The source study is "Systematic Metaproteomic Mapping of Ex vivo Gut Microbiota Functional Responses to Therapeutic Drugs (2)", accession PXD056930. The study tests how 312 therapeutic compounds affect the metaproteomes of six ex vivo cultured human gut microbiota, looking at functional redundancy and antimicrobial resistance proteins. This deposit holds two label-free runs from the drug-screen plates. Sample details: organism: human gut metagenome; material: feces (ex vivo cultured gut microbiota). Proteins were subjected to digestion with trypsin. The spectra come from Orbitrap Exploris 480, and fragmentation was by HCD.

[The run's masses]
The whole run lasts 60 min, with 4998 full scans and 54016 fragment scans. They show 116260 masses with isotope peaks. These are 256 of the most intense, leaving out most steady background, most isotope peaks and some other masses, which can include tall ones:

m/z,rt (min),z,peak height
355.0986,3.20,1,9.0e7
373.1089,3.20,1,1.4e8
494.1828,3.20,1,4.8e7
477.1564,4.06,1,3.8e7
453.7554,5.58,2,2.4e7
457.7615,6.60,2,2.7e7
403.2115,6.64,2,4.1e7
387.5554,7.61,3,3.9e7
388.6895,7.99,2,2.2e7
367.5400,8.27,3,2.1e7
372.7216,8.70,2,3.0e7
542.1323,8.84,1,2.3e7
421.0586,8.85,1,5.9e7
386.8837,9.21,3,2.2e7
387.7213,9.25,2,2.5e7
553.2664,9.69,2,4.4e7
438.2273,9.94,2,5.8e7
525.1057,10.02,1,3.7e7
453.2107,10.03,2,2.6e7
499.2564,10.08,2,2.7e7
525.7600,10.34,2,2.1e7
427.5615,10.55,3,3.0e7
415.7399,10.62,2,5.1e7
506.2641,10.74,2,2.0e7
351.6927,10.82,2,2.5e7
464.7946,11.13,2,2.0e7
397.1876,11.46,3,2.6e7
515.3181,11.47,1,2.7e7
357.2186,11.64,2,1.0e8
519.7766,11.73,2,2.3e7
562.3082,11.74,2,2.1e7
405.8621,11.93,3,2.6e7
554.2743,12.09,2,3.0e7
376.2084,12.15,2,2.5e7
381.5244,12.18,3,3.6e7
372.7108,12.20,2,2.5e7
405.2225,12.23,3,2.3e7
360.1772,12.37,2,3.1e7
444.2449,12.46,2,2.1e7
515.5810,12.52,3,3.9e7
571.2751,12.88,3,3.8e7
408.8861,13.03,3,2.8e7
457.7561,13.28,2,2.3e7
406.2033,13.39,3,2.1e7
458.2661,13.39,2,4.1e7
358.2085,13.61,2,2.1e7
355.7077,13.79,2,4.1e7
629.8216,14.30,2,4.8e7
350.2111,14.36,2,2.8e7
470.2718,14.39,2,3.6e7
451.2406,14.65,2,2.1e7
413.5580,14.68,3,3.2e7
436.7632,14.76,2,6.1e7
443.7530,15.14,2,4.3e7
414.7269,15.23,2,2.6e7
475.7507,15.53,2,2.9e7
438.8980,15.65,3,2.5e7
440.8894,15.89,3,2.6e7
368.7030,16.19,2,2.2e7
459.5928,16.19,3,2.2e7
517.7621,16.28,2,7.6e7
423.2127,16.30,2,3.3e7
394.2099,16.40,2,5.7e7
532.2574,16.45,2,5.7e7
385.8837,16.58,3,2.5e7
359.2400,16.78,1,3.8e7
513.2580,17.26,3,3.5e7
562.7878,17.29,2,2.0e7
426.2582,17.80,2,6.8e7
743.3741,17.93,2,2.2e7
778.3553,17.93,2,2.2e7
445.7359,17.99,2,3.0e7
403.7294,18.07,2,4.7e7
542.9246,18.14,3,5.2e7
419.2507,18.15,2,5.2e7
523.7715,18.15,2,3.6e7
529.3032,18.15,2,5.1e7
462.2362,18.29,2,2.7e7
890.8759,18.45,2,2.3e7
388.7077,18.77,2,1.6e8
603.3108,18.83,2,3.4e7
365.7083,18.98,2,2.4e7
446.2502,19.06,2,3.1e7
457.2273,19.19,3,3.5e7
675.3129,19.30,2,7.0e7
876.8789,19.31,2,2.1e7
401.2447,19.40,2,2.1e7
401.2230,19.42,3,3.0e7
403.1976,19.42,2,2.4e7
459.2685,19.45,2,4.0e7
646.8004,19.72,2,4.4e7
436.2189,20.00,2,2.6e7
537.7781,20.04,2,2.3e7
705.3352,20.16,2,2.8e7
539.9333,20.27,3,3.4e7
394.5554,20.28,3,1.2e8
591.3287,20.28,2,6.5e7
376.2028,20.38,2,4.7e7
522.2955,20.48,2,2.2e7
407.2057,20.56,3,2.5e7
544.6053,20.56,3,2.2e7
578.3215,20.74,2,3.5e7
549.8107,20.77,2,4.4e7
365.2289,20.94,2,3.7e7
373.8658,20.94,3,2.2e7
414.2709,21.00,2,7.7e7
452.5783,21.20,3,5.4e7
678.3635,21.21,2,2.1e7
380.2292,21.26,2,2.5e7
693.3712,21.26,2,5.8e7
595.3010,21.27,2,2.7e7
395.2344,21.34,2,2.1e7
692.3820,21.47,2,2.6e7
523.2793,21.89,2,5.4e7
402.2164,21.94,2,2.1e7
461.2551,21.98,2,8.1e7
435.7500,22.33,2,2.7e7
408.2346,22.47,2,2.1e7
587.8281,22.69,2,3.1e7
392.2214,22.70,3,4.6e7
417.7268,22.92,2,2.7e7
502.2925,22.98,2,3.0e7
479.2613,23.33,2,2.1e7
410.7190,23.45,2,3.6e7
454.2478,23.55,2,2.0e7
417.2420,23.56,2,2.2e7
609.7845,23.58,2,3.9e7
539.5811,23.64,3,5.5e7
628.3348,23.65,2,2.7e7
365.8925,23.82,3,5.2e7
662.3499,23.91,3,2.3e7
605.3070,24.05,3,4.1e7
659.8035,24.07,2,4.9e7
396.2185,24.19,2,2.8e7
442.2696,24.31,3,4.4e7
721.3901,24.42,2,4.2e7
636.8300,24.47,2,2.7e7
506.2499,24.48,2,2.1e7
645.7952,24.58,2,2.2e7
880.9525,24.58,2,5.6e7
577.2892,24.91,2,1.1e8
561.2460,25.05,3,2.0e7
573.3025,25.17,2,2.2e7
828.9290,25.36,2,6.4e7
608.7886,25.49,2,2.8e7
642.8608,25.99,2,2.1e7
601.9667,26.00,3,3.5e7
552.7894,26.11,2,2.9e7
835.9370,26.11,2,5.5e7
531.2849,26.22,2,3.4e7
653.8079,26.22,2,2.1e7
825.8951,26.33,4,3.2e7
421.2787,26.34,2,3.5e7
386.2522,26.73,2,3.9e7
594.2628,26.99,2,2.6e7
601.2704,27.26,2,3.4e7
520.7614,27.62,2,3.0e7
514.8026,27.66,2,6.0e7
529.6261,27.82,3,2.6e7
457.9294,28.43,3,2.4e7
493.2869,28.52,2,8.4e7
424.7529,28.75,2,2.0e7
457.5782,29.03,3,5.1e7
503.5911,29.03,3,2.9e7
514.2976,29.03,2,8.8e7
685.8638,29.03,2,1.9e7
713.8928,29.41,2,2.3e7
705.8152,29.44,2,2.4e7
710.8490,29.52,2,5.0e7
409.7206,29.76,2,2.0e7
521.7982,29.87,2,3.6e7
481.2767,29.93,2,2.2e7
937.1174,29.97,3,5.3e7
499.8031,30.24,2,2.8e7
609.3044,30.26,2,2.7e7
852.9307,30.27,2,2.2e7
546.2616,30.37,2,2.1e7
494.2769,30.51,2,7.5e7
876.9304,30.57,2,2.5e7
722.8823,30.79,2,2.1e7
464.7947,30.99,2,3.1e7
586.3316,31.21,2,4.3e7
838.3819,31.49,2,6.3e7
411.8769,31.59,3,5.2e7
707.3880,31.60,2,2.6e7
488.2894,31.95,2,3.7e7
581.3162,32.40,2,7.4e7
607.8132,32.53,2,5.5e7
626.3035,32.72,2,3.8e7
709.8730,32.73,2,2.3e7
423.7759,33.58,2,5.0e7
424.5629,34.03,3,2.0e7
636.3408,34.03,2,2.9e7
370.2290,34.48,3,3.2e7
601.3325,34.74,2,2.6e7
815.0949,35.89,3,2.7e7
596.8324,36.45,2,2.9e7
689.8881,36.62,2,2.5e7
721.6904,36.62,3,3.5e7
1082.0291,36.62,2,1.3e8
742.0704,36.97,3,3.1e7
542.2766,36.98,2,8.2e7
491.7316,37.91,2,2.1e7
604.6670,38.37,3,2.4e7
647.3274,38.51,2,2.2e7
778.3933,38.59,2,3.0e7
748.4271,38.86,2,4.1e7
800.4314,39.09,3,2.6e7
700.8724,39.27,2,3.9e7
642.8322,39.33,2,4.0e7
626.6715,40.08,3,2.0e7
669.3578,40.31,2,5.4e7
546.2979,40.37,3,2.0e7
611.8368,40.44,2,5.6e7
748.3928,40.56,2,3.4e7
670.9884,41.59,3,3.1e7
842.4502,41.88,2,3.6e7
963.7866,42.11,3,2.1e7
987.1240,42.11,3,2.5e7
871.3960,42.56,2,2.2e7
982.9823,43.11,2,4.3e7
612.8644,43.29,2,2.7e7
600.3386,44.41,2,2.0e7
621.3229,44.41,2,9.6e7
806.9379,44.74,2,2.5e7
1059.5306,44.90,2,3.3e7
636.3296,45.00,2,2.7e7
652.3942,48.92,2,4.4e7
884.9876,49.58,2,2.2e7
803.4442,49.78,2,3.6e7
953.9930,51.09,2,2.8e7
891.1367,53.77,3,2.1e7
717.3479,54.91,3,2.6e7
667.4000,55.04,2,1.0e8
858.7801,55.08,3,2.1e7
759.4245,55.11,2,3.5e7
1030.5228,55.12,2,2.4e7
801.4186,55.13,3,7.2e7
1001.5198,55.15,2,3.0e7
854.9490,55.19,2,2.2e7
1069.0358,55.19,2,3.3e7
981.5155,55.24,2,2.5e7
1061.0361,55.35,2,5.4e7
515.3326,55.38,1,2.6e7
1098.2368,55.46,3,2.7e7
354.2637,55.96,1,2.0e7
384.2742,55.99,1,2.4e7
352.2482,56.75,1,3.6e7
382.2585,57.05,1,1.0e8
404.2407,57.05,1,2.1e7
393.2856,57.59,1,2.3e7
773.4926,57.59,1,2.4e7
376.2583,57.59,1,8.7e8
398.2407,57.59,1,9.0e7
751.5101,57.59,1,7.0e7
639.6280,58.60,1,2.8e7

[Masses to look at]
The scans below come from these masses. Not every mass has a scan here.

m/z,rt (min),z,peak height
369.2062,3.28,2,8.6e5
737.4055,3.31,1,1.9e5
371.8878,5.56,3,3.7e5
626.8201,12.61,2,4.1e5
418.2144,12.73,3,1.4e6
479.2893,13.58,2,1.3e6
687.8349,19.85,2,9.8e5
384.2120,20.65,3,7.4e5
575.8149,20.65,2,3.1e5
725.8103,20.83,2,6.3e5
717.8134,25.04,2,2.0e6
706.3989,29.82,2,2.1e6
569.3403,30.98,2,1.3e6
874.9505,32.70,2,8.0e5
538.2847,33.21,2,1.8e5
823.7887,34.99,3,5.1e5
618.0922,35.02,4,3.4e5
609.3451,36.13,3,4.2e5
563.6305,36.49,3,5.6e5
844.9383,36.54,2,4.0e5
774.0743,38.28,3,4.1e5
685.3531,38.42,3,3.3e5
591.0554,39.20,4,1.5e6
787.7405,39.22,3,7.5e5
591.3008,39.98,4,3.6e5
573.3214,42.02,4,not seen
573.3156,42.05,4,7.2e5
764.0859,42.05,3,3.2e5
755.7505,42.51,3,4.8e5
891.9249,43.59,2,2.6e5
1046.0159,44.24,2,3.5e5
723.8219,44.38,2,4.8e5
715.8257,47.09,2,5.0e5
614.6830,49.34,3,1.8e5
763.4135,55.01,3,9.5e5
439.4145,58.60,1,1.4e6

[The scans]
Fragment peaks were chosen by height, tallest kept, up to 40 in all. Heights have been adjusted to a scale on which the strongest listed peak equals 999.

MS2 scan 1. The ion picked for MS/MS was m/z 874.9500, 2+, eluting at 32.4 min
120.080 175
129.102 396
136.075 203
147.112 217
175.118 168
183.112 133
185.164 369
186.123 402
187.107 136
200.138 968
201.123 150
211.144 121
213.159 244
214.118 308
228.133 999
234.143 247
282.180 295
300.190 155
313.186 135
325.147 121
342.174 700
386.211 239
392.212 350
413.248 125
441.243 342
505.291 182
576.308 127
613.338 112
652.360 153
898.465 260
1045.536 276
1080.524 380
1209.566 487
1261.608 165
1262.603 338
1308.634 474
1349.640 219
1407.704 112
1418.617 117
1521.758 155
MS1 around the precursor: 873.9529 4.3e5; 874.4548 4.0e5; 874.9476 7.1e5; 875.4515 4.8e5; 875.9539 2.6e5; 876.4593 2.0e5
Annotation: 228.13 is b2, 200.14 is a2, 342.17 is b3, 1209.57 is y11, 1308.63 is y12, 186.12 is internal-NV-CO, 129.10 is y1-H2O, 1080.52 is y10, 392.21 is y4, 441.24 is b4, 214.12 is internal-NV, 234.14 is y2, 147.11 is y1, 505.29 is y5, 120.08 is immonium F, 652.36 is y6, 201.12 is internal-IS, 313.19 is internal-NVV, 183.11 is internal-IS-H2O, 413.25 is a4, 325.15 is b3-NH3, 1407.70 is y13
Rank 1: NINVVEGNEQFISASK
Conf.: confident
Lower-ranked matches: none close

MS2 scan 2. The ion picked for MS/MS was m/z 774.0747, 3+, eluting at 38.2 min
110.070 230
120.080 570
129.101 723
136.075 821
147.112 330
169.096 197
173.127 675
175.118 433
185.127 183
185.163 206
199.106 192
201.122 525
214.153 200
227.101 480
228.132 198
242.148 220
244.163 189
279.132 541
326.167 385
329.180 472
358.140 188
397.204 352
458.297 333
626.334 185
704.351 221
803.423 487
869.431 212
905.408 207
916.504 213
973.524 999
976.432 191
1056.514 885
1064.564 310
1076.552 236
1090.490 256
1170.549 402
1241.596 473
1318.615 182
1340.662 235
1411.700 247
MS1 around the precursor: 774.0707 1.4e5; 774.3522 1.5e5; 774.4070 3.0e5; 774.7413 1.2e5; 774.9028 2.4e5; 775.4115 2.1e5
Annotation: 1056.51 is y9, 173.13 is a2, 120.08 is immonium F, 201.12 is b2, 1241.60 is y11, 329.18 is b3, 175.12 is y1, 1170.55 is y10, 326.17 is internal-PEV, 397.20 is internal-APEV, 1411.70 is y13, 1340.66 is y12, 110.07 is immonium H, 242.15 is internal-AVA, 626.33 is y5
Rank 1: TVQIAAPEVAVANPAFDVTHNR
Conf.: fairly confident
Lower-ranked matches: none close

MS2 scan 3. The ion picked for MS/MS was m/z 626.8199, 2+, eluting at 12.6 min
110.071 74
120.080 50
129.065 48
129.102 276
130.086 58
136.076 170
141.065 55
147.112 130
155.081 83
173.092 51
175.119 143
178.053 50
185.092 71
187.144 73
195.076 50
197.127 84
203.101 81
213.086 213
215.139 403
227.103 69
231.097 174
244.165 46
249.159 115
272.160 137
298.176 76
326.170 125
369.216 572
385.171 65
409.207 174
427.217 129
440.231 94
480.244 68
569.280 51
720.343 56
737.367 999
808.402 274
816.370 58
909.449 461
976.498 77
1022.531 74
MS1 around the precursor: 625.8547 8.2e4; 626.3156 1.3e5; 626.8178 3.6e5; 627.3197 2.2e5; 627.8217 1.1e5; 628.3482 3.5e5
Annotation: 737.37 is y7, 909.45 is y9, 215.14 is internal-TI, 808.40 is y8, 213.09 is b2-H2O, 231.10 is b2, 175.12 is y1, 427.22 is b4-H2O, 326.17 is b3-H2O, 440.23 is y4, 197.13 is internal-TI-H2O, 155.08 is internal-TA-H2O, 203.10 is a2, 1022.53 is y10, 110.07 is immonium H, 187.14 is internal-TI-CO, 720.34 is y7-NH3, 173.09 is internal-TA, 569.28 is y5
Rank 1: ETITAPAEGHAR
Conf.: confident
Lower-ranked matches: none close

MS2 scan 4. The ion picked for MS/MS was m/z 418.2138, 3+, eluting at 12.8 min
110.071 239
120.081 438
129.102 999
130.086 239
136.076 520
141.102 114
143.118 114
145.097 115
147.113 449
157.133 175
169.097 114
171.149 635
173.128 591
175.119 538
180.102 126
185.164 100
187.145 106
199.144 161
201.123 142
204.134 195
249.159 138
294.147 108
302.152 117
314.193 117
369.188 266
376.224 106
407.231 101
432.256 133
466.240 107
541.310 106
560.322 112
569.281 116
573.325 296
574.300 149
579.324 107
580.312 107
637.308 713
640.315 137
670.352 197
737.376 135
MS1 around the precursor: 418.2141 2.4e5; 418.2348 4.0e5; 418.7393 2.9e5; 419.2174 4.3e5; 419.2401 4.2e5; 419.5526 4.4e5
Annotation: 175.12 is y1, 369.19 is y7^2, 110.07 is immonium H, 640.32 is y6, 569.28 is y5
Rank 1: ETITAPAEGHAR
Conf.: fairly confident
Lower-ranked matches: none close

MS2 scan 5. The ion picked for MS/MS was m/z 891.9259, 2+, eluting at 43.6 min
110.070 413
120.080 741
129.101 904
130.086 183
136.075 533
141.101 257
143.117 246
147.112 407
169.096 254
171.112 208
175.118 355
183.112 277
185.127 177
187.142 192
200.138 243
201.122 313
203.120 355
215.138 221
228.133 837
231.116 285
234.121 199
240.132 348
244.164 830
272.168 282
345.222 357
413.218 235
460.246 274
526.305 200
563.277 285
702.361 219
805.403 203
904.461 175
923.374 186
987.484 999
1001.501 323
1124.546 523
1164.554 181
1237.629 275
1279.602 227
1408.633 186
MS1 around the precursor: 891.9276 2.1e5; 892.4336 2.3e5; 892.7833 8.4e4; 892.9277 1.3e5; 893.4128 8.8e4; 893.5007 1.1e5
Annotation: 129.10 is y1-H2O, 228.13 is b2, 244.16 is y2, 120.08 is immonium F, 136.08 is immonium Y, 147.11 is y1, 1001.50 is y9, 200.14 is a2, 1279.60 is y11, 702.36 is y6, 1408.63 is y12, 130.09 is y1-NH3, 1164.55 is y10
Rank 1: INFEDYDAIELTDPK
Conf.: confident
Lower-ranked matches: none close
Probably co-isolated: MVVTLIHPIAMDDGLR [z=2] - 175.12 is y1, 231.12 is b2, 345.22 is y3, 460.25 is y4, 987.48 is y9, 1124.55 is y10, 1237.63 is y11

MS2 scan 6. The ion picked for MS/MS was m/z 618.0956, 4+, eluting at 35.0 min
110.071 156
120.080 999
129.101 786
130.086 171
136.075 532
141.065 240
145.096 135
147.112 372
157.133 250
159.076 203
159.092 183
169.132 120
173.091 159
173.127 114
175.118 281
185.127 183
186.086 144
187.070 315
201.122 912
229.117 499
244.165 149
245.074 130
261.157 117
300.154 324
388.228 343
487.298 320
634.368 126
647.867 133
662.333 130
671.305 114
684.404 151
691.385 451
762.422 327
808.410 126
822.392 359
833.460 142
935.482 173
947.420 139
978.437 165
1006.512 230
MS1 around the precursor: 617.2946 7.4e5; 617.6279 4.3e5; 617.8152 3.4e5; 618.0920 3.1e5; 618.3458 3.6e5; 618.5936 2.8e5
Annotation: 120.08 is immonium F, 691.39 is y6, 388.23 is y3, 762.42 is y7, 487.30 is y4, 175.12 is y1, 833.46 is y8, 647.87 is b12^2, 634.37 is y5
Rank 1: KIAEEIGKTPVQVNEAAGFVVNR
Conf.: fairly confident
Lower-ranked matches: none close
Probably co-isolated: DIALGEEFVNK [z=2] - 147.11 is y1, 229.12 is b2, 261.16 is y2, 300.15 is b3, 822.39 is y7, 935.48 is y8, 1006.51 is y9

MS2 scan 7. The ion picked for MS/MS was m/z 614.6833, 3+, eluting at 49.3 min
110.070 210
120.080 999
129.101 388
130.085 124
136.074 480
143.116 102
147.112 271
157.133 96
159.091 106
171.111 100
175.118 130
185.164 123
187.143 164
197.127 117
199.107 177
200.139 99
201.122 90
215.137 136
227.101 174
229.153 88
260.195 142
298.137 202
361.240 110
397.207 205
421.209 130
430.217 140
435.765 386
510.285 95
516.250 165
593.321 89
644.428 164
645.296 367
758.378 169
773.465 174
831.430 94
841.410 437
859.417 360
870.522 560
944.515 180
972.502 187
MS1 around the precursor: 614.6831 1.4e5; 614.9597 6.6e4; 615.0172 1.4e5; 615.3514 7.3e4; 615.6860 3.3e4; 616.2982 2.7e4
Annotation: 120.08 is immonium F, 870.52 is y8, 841.41 is b7-H2O, 129.10 is y1-H2O, 435.77 is y8^2, 645.30 is b5, 859.42 is b7, 147.11 is y1, 397.21 is internal-PEAV, 298.14 is internal-PEA, 972.50 is b8, 944.52 is a8, 199.11 is internal-PE-CO, 773.47 is y7, 227.10 is internal-PE, 758.38 is b6, 516.25 is b4, 644.43 is y6, 187.14 is internal-IT-CO, 260.20 is y2, 430.22 is b7^2, 215.14 is internal-IT, 421.21 is b7-H2O^2, 130.09 is y1-NH3, 197.13 is internal-IT-H2O, 361.24 is y3, 143.12 is internal-AV-CO, 171.11 is internal-AV, 510.29 is internal-PEAVI, 831.43 is a7, 201.12 is b3^2, 229.15 is y4-NH3^2
Rank 1: RPFDEITLPEAVITLK
Conf.: confident
Lower-ranked matches: none close

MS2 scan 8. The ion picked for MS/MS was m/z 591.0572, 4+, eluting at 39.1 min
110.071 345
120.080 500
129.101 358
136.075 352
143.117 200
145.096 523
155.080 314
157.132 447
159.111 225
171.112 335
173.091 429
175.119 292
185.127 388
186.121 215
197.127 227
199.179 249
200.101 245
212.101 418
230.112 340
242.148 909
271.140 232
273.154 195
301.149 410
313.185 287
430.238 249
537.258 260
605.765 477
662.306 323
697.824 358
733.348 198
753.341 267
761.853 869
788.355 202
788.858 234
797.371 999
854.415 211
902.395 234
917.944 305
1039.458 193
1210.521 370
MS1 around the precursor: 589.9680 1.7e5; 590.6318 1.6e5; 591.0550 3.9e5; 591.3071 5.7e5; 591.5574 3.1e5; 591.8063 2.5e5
Annotation: 797.37 is y16^2, 242.15 is internal-GAI, 761.85 is y15^2, 145.10 is a2, 605.77 is y11^2, 157.13 is internal-AI-CO, 173.09 is b2, 212.10 is b3-H2O, 301.15 is b4, 185.13 is internal-AI, 1210.52 is y11, 697.82 is y13^2, 110.07 is immonium H, 230.11 is b3, 171.11 is internal-LG, 662.31 is y12^2, 155.08 is b2-H2O, 917.94 is y19^2, 175.12 is y1, 313.19 is internal-GAIA, 753.34 is y15-NH3^2, 537.26 is y5, 200.10 is internal-AGA, 902.40 is y8, 788.86 is y16-NH3^2, 271.14 is internal-AGAA, 788.36 is y7, 143.12 is internal-LG-CO, 733.35 is y14^2, 273.15 is a4, 1039.46 is y9
Rank 1: ATGAILGAIAGAAIGNHNNHSTSSR
Conf.: confident
Lower-ranked matches: none close

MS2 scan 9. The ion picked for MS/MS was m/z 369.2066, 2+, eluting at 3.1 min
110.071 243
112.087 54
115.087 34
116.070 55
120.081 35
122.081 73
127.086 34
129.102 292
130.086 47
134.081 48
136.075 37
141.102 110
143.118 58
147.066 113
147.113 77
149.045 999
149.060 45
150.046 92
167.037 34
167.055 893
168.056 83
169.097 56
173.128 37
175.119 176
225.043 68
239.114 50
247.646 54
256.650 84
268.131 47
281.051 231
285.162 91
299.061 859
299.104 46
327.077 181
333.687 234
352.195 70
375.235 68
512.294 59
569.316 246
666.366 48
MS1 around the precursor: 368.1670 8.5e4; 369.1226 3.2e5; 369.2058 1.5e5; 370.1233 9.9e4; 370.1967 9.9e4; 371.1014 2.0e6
Annotation: 569.32 is y5, 110.07 is immonium H, 333.69 is y6^2, 175.12 is y1, 141.10 is a2, 285.16 is y5^2, 256.65 is y4^2, 375.24 is y3, 512.29 is y4, 169.10 is b2, 247.65 is y4-H2O^2, 112.09 is immonium R-NH3, 666.37 is y6
Rank 1: APGHTVR
Conf.: confident
Lower-ranked matches: none close

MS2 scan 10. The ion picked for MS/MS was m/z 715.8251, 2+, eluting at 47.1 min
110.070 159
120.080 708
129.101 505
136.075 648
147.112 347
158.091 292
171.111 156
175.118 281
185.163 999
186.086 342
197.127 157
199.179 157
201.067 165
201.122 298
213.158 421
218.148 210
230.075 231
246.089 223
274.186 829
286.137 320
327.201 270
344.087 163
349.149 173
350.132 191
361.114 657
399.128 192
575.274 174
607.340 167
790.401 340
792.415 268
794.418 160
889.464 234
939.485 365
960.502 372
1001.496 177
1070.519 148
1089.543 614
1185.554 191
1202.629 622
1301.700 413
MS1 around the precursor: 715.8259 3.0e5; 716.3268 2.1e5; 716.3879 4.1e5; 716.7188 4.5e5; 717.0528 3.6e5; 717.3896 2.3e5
Annotation: 120.08 is immonium F, 361.11 is b3, 129.10 is y1-H2O, 939.49 is y8, 147.11 is y1, 201.12 is y2-NH3, 792.42 is y7, 246.09 is b2, 218.15 is y2, 1185.55 is y10, 607.34 is y5, 344.09 is b3-NH3, 1070.52 is y9
Rank 1: MNDMFNAFELAK
Conf.: confident
Lower-ranked matches: none close
Probably co-isolated: LVNAYGEVVIEAVSKGEDVR [z=3] - 175.12 is y1, 213.16 is b2, 274.19 is y2, 327.20 is b3, 575.27 is y5, 790.40 is y7, 889.46 is y8, 960.50 is y9, 1089.54 is y10, 1202.63 is y11, 1301.70 is y12

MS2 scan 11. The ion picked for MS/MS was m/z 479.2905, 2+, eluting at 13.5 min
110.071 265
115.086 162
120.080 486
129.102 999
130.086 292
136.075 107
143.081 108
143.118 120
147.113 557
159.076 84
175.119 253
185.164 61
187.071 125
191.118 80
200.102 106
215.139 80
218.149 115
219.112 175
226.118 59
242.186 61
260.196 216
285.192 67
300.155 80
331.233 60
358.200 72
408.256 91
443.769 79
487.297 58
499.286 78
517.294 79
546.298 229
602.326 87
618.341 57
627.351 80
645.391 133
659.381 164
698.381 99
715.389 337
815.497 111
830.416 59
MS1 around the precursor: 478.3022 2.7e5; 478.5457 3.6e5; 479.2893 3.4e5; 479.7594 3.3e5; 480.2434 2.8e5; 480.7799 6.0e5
Annotation: 129.10 is y1-H2O, 147.11 is y1, 130.09 is y1-NH3, 260.20 is y2, 115.09 is a2, 645.39 is y6, 815.50 is y8, 143.08 is b2, 200.10 is b3, 698.38 is b8, 408.26 is y8^2, 627.35 is b7, 300.16 is internal-DAL, 517.29 is y5, 443.77 is y9^2, 499.29 is y5-H2O, 242.19 is y2-H2O, 331.23 is y3
Rank 1: AAGIKADALK
Conf.: confident
Lower-ranked matches: none close

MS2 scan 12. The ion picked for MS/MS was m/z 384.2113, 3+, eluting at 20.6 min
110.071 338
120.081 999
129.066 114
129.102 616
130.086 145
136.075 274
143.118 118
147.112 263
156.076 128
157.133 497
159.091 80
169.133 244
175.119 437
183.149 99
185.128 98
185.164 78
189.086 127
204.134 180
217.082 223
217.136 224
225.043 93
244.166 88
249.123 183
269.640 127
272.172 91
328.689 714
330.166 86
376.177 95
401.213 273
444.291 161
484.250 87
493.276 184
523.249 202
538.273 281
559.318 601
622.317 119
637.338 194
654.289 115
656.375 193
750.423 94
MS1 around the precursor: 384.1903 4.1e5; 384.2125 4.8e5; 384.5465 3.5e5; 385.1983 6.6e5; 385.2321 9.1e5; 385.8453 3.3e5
Annotation: 157.13 is a2, 175.12 is y1, 110.07 is immonium H, 538.27 is y4, 401.21 is y3, 637.34 is y5, 269.64 is y4^2, 185.13 is b2, 244.17 is a3, 330.17 is internal-LSE
Rank 1: ALSEIVHPER
Conf.: confident
Lower-ranked matches: none close

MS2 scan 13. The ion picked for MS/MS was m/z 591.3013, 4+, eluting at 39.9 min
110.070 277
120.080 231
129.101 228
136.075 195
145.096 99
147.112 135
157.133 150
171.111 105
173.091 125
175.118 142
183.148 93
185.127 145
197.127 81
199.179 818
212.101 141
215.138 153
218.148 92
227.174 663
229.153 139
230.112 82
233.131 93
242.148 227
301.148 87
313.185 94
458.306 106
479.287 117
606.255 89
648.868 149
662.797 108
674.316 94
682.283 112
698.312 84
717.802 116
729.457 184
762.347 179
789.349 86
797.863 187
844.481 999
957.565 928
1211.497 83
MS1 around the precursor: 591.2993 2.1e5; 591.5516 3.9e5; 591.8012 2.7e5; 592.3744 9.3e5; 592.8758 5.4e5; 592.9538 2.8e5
Compared with scan 8, the neutral mass is about 0.98 Da heavier. Shared peaks include scan 8's b2, b3, b4 and y1. Moved by the same mass, divided by the ion's charge: scan 8's y7 to 789.35, y11 to 1211.50, y11^2 to 606.26, y12^2 to 662.80, y13^2 to 698.31.
Annotation: 110.07 is immonium H, 242.15 is internal-GAI, 797.86 is y16^2, 762.35 is y15^2, 175.12 is y1, 212.10 is b3-H2O, 173.09 is b2, 662.80 is y12^2, 145.10 is a2, 674.32 is y6, 313.19 is internal-GAIA, 606.26 is y11^2, 301.15 is b4, 789.35 is y7, 698.31 is y13^2, 1211.50 is y11, 230.11 is b3
Rank 1: ATGAILGAIAGAAIGNHNN(+0.98)HSTSSR
Conf.: leaning
Lower-ranked matches: ATGAILGAIAGAAIGN(+0.98)HNNHSTSSR (doubtful); ATGAILGAIAGAAIGNHN(+0.98)NHSTSSR (doubtful)
Positional isomers that this scan does not fully resolve.

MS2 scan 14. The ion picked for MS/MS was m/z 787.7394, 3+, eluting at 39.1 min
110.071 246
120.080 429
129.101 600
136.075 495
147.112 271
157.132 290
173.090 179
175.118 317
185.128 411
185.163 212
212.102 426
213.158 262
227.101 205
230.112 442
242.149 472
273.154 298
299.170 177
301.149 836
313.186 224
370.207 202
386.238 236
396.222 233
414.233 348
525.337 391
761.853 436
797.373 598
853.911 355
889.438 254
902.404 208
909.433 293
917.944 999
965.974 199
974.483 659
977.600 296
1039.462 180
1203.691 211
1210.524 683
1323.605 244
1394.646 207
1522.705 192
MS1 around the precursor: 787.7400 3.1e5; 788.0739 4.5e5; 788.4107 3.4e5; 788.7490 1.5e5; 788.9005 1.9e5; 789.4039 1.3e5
The same neutral mass as scan 8, at another charge and at about the same time. The peaks in common include scan 8's b4, y1, y8, y9, y11, y15^2, y16^2 and y19^2.
Annotation: 917.94 is y19^2, 301.15 is b4, 1210.52 is y11, 974.48 is y20^2, 797.37 is y16^2, 242.15 is internal-GAI, 230.11 is b3, 761.85 is y15^2, 212.10 is b3-H2O, 185.13 is internal-AI, 853.91 is y17^2, 414.23 is b5, 175.12 is y1, 273.15 is a4, 909.43 is y19-NH3^2, 157.13 is internal-AI-CO, 889.44 is y18^2, 110.07 is immonium H, 1323.61 is y12, 386.24 is a5, 396.22 is b5-H2O, 313.19 is internal-GAIA, 902.40 is y8, 1394.65 is y13, 965.97 is y20-NH3^2, 1522.71 is y15, 1039.46 is y9, 173.09 is b2
Rank 1: ATGAILGAIAGAAIGNHNNHSTSSR
Conf.: confident
Lower-ranked matches: none close

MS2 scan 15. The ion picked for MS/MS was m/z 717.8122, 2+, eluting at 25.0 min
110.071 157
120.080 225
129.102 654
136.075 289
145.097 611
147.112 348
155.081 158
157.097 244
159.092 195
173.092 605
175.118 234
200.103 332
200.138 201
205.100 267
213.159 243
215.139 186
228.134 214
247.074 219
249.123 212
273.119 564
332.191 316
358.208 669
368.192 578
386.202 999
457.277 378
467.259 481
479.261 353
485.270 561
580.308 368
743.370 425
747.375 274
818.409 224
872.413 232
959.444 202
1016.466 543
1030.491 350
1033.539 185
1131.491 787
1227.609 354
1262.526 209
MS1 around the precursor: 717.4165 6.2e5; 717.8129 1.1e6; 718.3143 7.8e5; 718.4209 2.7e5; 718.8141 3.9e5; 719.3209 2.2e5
Annotation: 1131.49 is y10, 129.10 is y1-H2O, 145.10 is a2, 173.09 is b2, 1016.47 is y9, 743.37 is y6, 580.31 is y5, 479.26 is y4, 147.11 is y1, 332.19 is y3, 136.08 is immonium Y, 872.41 is y7, 120.08 is immonium F, 1262.53 is y11, 959.44 is y8, 200.14 is y2-H2O, 155.08 is b2-H2O
Rank 1: ATMDGSEYTFNAK
Conf.: confident
Lower-ranked matches: none close

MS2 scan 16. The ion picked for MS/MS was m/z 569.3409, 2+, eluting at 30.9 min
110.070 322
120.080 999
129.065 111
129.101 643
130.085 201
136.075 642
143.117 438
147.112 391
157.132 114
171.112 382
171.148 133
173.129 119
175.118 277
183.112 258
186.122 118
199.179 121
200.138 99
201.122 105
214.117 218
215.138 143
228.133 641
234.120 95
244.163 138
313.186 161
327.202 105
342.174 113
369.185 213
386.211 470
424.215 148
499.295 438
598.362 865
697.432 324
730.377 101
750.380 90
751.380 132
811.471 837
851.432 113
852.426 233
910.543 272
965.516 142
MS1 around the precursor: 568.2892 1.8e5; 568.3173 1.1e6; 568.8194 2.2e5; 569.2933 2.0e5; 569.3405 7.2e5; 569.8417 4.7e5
Annotation: 598.36 is y6, 811.47 is y8, 228.13 is b3, 386.21 is y4, 143.12 is internal-AV-CO, 499.30 is y5, 171.11 is internal-AV, 697.43 is y7, 175.12 is y1, 910.54 is y9, 214.12 is internal-VN, 369.19 is y4-NH3, 313.19 is internal-VVN, 424.22 is b5-NH3, 186.12 is internal-VN-CO, 129.07 is b2, 327.20 is b4, 200.14 is a3
Rank 1: GAVVNVVLPGGR
Conf.: confident
Lower-ranked matches: none close

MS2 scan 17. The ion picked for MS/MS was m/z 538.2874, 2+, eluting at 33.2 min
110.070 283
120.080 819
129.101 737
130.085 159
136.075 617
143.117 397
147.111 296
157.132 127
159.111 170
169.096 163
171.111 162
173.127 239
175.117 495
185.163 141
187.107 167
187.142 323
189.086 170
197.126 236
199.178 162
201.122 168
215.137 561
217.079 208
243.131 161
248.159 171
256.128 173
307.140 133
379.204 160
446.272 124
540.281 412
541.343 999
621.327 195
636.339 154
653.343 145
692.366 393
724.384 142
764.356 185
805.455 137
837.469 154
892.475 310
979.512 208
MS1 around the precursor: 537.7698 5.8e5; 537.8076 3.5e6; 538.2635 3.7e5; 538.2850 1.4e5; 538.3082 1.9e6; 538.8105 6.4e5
Annotation: none made
Rank 1: unidentified

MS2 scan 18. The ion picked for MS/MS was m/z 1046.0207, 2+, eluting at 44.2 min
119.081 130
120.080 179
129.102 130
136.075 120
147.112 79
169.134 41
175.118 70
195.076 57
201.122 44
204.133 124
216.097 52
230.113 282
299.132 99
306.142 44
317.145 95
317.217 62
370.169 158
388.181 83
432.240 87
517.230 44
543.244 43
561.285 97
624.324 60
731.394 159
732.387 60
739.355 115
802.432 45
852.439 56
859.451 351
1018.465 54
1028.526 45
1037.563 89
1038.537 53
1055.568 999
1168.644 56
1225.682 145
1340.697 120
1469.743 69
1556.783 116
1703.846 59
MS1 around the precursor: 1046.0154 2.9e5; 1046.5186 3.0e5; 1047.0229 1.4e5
Annotation: 1055.57 is y11, 859.45 is y9, 230.11 is b2, 120.08 is immonium F, 731.39 is y7, 370.17 is b4-H2O, 1225.68 is y13, 129.10 is y1-H2O, 204.13 is y2, 1340.70 is y14, 1556.78 is y16, 299.13 is b3-H2O, 561.29 is y5, 317.15 is b3, 1037.56 is y11-H2O, 432.24 is y4, 388.18 is b4, 147.11 is y1, 1469.74 is y15, 317.22 is y3, 1703.85 is y17, 1168.64 is y12, 1038.54 is y11-NH3, 216.10 is internal-QS, 802.43 is y8, 306.14 is internal-SAF
Rank 1: TQSAFSEDGLPVGAGLEDLGK
Conf.: confident
Lower-ranked matches: none close

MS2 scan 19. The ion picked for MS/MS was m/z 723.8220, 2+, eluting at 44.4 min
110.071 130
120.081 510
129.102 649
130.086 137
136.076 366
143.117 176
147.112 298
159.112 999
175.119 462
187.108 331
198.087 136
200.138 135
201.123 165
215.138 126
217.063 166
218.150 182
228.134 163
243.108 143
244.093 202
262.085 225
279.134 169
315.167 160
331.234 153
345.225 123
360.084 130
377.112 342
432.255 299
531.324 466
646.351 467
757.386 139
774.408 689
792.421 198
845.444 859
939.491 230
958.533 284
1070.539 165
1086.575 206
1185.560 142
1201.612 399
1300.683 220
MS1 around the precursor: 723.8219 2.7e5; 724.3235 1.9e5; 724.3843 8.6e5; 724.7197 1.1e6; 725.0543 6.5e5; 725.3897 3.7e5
Relative to scan 10, this peptide measures about 15.99 Da heavier. The peaks in common include scan 10's y1, y2, y7, y8, y9 and y10. Moved by the same mass: that scan's b2 to 262.09, b3 to 377.11.
Annotation: 774.41 is y7-H2O, 129.10 is y1-H2O, 120.08 is immonium F, 377.11 is b3, 147.11 is y1, 939.49 is y8, 262.09 is b2, 792.42 is y7, 218.15 is y2, 201.12 is y2-NH3, 1070.54 is y9, 331.23 is y3, 1185.56 is y10, 130.09 is y1-NH3, 198.09 is b2-CH4SO, 200.14 is y2-H2O, 360.08 is b3-NH3
Rank 1: M(+15.99)NDMFNAFELAK
Conf.: confident
Lower-ranked matches: none close

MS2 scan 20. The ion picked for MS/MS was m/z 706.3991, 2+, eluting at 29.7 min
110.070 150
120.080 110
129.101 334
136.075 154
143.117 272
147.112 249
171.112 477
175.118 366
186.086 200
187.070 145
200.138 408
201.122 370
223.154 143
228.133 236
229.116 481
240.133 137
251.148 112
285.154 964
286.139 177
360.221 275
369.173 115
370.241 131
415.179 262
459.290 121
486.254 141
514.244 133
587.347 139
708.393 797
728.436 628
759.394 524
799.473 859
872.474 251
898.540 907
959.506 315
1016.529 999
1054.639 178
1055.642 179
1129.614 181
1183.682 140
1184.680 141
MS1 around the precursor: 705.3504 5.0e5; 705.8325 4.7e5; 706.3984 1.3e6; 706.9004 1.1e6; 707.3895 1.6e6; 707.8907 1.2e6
Annotation: 285.15 is internal-VAGG, 898.54 is y10, 799.47 is y9, 728.44 is y8, 229.12 is b2, 201.12 is a2, 175.12 is y1, 415.18 is b4, 228.13 is internal-VAG, 186.09 is internal-AGG, 1055.64 is y12 isotope, 1054.64 is y12, 286.14 is internal-EGV, 486.25 is a5, 514.24 is b5, 370.24 is y3-NH3
Rank 1: VEEGVVAGGGVALVR
Conf.: confident
Lower-ranked matches: none close

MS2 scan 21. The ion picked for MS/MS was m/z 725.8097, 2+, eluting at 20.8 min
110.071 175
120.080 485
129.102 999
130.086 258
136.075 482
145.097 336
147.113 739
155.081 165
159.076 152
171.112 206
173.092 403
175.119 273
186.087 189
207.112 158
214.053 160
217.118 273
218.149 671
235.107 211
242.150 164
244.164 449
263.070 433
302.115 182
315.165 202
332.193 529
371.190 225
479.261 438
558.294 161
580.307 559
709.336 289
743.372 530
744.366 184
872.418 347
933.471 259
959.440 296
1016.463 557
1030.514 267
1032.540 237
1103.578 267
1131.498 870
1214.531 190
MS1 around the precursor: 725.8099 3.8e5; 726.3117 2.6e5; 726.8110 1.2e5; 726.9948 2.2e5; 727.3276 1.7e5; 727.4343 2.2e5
Relative to scan 15, the neutral mass is about 16.00 Da heavier. The peaks in common include scan 15's y3, y4, y5, y6, y7, y8, y9 and y10.
Annotation: 129.10 is y1-H2O, 1131.50 is y10, 147.11 is y1, 218.15 is y2, 580.31 is y5, 1016.46 is y9, 743.37 is y6, 332.19 is y3, 120.08 is immonium F, 136.08 is immonium Y, 479.26 is y4, 263.07 is internal-M(+15.99)D, 173.09 is b2, 872.42 is y7, 145.10 is a2, 959.44 is y8, 130.09 is y1-NH3, 315.17 is y3-NH3, 1214.53 is y11-CH4SO, 186.09 is internal-NA, 302.12 is b3-H2O, 155.08 is b2-H2O
Rank 1: ATM(+15.99)DGSEYTFNAK
Conf.: confident
Lower-ranked matches: none close

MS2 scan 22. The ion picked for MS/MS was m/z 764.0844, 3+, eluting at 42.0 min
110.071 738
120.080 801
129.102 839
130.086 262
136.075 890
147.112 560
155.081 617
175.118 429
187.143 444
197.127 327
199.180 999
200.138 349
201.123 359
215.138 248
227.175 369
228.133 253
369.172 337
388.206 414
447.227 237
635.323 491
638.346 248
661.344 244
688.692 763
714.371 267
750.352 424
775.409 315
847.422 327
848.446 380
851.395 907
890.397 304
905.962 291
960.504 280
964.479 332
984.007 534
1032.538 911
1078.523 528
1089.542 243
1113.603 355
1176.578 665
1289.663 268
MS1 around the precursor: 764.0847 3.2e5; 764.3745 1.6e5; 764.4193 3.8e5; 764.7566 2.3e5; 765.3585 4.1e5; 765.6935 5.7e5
Annotation: 199.18 is a2, 1032.54 is y19^2, 129.10 is y1-H2O, 688.69 is y19^3, 110.07 is immonium H, 1176.58 is y10, 147.11 is y1, 984.01 is y18^2, 848.45 is y15^2, 227.18 is b2, 369.17 is internal-PGVD, 847.42 is y7, 905.96 is y16^2, 960.50 is y8, 1289.66 is y11, 130.09 is y1-NH3, 1089.54 is y9
Rank 1: ILPGVDGLVHISEISNDRVEK
Conf.: confident
Lower-ranked matches: none close

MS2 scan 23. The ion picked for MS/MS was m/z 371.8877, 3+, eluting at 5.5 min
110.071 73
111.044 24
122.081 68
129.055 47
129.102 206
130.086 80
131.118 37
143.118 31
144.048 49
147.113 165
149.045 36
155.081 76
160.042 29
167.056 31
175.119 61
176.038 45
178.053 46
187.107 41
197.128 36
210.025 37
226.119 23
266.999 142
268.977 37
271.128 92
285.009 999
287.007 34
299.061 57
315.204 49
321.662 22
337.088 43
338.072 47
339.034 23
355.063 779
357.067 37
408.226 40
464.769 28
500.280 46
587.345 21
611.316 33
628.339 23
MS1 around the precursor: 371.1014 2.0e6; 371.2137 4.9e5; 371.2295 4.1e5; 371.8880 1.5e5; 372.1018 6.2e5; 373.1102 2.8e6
Annotation: none made
Rank 1: unassigned

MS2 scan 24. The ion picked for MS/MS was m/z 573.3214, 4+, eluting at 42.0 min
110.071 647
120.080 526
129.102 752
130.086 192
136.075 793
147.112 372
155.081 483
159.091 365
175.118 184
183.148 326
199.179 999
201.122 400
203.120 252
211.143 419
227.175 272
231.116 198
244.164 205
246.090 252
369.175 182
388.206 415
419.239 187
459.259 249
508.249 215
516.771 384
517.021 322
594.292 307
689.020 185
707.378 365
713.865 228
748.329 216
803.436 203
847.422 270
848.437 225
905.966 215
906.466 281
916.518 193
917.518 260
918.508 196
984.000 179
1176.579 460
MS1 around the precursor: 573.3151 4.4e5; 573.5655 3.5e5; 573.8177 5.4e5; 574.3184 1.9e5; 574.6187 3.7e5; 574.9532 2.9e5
Same neutral mass as scan 22, at another charge and at about the same time. Recurring here: scan 22's b2, y1, y7, y10, y16^2 and y18^2.
Annotation: 199.18 is a2, 129.10 is y1-H2O, 110.07 is immonium H, 1176.58 is y10, 516.77 is y19^4, 147.11 is y1, 517.02 is y19^4 isotope, 906.47 is y16^2 isotope, 227.18 is b2, 847.42 is y7, 713.87 is y12^2, 905.97 is y16^2, 130.09 is y1-NH3, 369.18 is internal-PGVD, 984.00 is y18^2
Rank 1: ILPGVDGLVHISEISNDRVEK
Conf.: fairly confident
Lower-ranked matches: none close

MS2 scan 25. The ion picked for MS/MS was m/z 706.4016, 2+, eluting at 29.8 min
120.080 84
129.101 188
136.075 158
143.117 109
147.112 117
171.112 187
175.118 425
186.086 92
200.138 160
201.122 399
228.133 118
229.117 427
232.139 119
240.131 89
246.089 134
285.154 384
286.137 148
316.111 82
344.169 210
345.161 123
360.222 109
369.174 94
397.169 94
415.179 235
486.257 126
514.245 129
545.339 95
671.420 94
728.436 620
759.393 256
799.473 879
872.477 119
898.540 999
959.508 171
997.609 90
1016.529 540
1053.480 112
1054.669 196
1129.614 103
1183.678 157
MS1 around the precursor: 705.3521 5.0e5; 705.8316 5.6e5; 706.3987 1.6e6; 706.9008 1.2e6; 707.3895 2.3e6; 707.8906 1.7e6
Same precursor as scan 20 and at about the same time. Shared peaks include scan 20's b2, b4, b5, y1, y8, y9 and y10.
Annotation: 898.54 is y10, 799.47 is y9, 728.44 is y8, 229.12 is b2, 175.12 is y1, 201.12 is a2, 285.15 is internal-VAGG, 415.18 is b4, 171.11 is internal-VA, 1183.68 is y13, 286.14 is internal-EGV, 514.25 is b5, 228.13 is internal-VAG, 143.12 is internal-VA-CO, 671.42 is y7, 397.17 is b4-H2O, 186.09 is internal-AGG, 997.61 is y11, 316.11 is internal-EEG
Rank 1: VEEGVVAGGGVALVR
Conf.: confident
Lower-ranked matches: none close

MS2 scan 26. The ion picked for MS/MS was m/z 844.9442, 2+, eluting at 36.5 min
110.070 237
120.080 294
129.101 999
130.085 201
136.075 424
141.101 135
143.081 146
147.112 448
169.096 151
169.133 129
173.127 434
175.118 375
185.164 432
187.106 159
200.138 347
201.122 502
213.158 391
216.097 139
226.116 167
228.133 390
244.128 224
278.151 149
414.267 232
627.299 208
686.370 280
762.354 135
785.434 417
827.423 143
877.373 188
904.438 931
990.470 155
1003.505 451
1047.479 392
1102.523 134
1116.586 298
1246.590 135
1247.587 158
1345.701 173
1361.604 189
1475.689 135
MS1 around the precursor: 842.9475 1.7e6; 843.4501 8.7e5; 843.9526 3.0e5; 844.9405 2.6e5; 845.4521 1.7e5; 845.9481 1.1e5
Annotation: 129.10 is y1-H2O, 904.44 is y8, 201.12 is b2, 1003.51 is y9, 147.11 is y1, 173.13 is a2, 785.43 is b7, 1116.59 is y10, 686.37 is b6, 130.09 is y1-NH3, 278.15 is y2
Rank 1: SLEDKLVPDETALMK
Conf.: fairly confident
Lower-ranked matches: none close

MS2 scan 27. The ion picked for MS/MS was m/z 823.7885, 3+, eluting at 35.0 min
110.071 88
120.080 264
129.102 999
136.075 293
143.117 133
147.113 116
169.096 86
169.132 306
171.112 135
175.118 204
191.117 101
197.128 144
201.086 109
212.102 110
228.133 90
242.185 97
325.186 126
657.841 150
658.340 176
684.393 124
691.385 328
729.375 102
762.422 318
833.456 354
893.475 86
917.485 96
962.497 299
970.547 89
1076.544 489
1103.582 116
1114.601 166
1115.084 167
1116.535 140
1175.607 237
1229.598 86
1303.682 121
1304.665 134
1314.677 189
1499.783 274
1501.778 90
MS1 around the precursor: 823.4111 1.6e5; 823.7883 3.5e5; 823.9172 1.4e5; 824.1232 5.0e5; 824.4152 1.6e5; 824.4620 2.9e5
The same neutral mass as scan 6, in a different charge state and at about the same time. Shared peaks include that scan's y1, y6, y7 and y8.
Annotation: 1076.54 is y10, 833.46 is y8, 691.39 is y6, 762.42 is y7, 169.13 is internal-PV-CO, 962.50 is y9, 1499.78 is y14, 120.08 is immonium F, 1175.61 is y11, 175.12 is y1, 1114.60 is y21^2, 197.13 is internal-PV, 171.11 is internal-IG, 143.12 is internal-IG-CO, 325.19 is internal-PVQ, 684.39 is b6, 1303.68 is y12, 201.09 is internal-AE, 242.19 is b2, 228.13 is internal-VQ, 970.55 is b9, 893.48 is y17^2
Rank 1: KIAEEIGKTPVQVNEAAGFVVNR
Conf.: confident
Lower-ranked matches: none close

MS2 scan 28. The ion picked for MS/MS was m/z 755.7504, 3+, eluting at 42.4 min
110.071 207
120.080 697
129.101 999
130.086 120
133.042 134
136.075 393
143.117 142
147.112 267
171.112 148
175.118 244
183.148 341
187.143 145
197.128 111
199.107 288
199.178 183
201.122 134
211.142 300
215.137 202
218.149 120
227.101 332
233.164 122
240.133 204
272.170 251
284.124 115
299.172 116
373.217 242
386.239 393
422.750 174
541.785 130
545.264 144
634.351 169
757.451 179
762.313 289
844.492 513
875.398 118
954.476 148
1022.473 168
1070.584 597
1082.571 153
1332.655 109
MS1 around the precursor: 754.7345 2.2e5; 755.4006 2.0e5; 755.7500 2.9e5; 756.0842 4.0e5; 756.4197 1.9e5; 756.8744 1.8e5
Annotation: 129.10 is y1-H2O, 120.08 is immonium F, 1070.58 is y10, 844.49 is y8, 386.24 is y4, 183.15 is a2, 227.10 is internal-PE, 211.14 is b2, 199.11 is internal-TP, 147.11 is y1, 240.13 is internal-PAA, 422.75 is y8^2, 634.35 is y6, 1082.57 is b10, 171.11 is internal-GL, 954.48 is b9, 143.12 is internal-GL-CO, 201.12 is y2-NH3, 541.79 is b10^2, 130.09 is y1-NH3, 218.15 is y2, 299.17 is internal-GLQ, 284.12 is internal-PEG
Rank 1: LPEGLQMGQKLPEPIFTPAAK
Conf.: fairly confident
Lower-ranked matches: none close

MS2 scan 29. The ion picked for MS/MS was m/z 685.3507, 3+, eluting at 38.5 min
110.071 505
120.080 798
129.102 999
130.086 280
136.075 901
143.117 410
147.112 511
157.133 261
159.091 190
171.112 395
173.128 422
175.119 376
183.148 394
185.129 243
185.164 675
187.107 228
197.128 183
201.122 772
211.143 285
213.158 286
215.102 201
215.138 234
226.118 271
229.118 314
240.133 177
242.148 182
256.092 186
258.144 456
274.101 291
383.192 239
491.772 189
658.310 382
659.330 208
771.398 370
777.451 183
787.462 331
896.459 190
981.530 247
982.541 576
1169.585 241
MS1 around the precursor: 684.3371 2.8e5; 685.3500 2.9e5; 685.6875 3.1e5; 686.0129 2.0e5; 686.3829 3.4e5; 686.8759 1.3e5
Annotation: 129.10 is y1-H2O, 136.08 is immonium Y, 185.16 is a2, 147.11 is y1, 110.07 is immonium H, 258.14 is y2-NH3, 658.31 is y5, 771.40 is y6, 213.16 is b2, 130.09 is y1-NH3, 981.53 is y8
Rank 1: LVEYHQMTAPLIGYYQK
Conf.: fairly confident
Lower-ranked matches: none close

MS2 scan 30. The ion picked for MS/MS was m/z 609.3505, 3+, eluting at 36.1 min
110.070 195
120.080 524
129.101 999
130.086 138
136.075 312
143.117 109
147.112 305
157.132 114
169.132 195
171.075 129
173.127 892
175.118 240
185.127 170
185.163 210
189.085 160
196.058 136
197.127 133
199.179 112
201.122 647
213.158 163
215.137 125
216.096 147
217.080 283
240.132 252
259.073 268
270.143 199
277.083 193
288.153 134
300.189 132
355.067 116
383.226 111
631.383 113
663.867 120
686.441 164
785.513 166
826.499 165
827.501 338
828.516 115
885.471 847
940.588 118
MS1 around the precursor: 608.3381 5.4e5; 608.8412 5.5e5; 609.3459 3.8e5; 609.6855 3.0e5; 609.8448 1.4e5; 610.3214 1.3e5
Annotation: 173.13 is a2, 885.47 is y9, 201.12 is b2, 175.12 is y1, 270.14 is b3-H2O, 288.15 is b3, 300.19 is internal-SLV, 663.87 is y13^2, 383.23 is b4-H2O
Rank 1: SLSLVIAEKPSVAGDIAR
Conf.: fairly confident
Lower-ranked matches: none close

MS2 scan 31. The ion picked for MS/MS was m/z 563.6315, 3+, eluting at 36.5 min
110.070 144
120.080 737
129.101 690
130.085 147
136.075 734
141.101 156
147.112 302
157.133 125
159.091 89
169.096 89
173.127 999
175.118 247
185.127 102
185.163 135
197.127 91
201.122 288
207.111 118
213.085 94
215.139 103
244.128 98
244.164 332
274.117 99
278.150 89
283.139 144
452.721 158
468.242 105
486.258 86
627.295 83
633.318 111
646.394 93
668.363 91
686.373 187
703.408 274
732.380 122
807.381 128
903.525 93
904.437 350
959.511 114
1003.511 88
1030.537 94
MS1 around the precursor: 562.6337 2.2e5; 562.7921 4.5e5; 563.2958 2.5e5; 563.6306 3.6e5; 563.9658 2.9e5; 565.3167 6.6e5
Same neutral mass as scan 26, at another charge and at about the same time. Shared peaks include scan 26's b2, b6, y1, y2, y8 and y9.
Annotation: 173.13 is a2, 129.10 is y1-H2O, 904.44 is y8, 147.11 is y1, 201.12 is b2, 686.37 is b6, 452.72 is y8^2, 130.09 is y1-NH3, 807.38 is y7, 668.36 is b6-H2O, 278.15 is y2, 1003.51 is y9, 627.30 is internal-PDETAL
Rank 1: SLEDKLVPDETALMK
Conf.: fairly confident
Lower-ranked matches: none close

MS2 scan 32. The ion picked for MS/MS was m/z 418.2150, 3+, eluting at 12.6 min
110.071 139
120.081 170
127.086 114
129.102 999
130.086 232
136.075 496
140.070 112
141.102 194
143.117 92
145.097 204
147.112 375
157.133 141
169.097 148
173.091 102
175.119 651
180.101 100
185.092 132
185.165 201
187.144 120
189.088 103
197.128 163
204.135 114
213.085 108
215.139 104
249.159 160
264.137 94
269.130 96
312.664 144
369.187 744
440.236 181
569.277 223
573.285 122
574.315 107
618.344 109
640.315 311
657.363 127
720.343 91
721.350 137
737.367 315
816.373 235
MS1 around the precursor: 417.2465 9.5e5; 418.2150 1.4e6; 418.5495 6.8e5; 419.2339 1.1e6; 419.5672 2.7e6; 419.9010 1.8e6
Same neutral mass as scan 3, in a different charge state and at about the same time. The peaks in common include that scan's y1, y4, y5 and y7.
Annotation: 369.19 is y7^2, 175.12 is y1, 737.37 is y7, 640.32 is y6, 569.28 is y5, 440.24 is y4, 110.07 is immonium H, 213.09 is b2-H2O, 720.34 is y7-NH3
Rank 1: ETITAPAEGHAR
Conf.: fairly confident
Lower-ranked matches: none close

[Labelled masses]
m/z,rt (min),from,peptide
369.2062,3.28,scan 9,APGHTVR
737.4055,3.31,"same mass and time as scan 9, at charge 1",APGHTVR
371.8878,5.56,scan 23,unknown
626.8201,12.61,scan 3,ETITAPAEGHAR
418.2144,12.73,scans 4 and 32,ETITAPAEGHAR
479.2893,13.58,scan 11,AAGIKADALK
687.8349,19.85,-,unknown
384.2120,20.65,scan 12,ALSEIVHPER
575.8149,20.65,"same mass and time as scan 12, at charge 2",ALSEIVHPER
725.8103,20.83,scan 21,ATM(+15.99)DGSEYTFNAK
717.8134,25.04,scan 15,ATMDGSEYTFNAK
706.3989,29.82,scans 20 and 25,VEEGVVAGGGVALVR
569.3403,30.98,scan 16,GAVVNVVLPGGR
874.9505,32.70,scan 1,NINVVEGNEQFISASK
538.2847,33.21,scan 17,unknown
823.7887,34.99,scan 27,KIAEEIGKTPVQVNEAAGFVVNR
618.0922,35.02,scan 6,KIAEEIGKTPVQVNEAAGFVVNR
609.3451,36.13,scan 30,SLSLVIAEKPSVAGDIAR
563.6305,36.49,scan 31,SLEDKLVPDETALMK
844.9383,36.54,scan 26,SLEDKLVPDETALMK
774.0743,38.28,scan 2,TVQIAAPEVAVANPAFDVTHNR
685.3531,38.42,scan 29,LVEYHQMTAPLIGYYQK
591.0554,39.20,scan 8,ATGAILGAIAGAAIGNHNNHSTSSR
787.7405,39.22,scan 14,ATGAILGAIAGAAIGNHNNHSTSSR
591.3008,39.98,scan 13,ATGAILGAIAGAAIGNHNN(+0.98)HSTSSR (site uncertain)
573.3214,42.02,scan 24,ILPGVDGLVHISEISNDRVEK
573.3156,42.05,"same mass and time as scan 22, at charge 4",ILPGVDGLVHISEISNDRVEK
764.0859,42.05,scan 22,ILPGVDGLVHISEISNDRVEK
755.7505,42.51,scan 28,LPEGLQMGQKLPEPIFTPAAK
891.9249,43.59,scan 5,INFEDYDAIELTDPK
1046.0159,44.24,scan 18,TQSAFSEDGLPVGAGLEDLGK
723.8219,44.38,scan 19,M(+15.99)NDMFNAFELAK
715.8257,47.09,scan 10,MNDMFNAFELAK
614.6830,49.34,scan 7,RPFDEITLPEAVITLK
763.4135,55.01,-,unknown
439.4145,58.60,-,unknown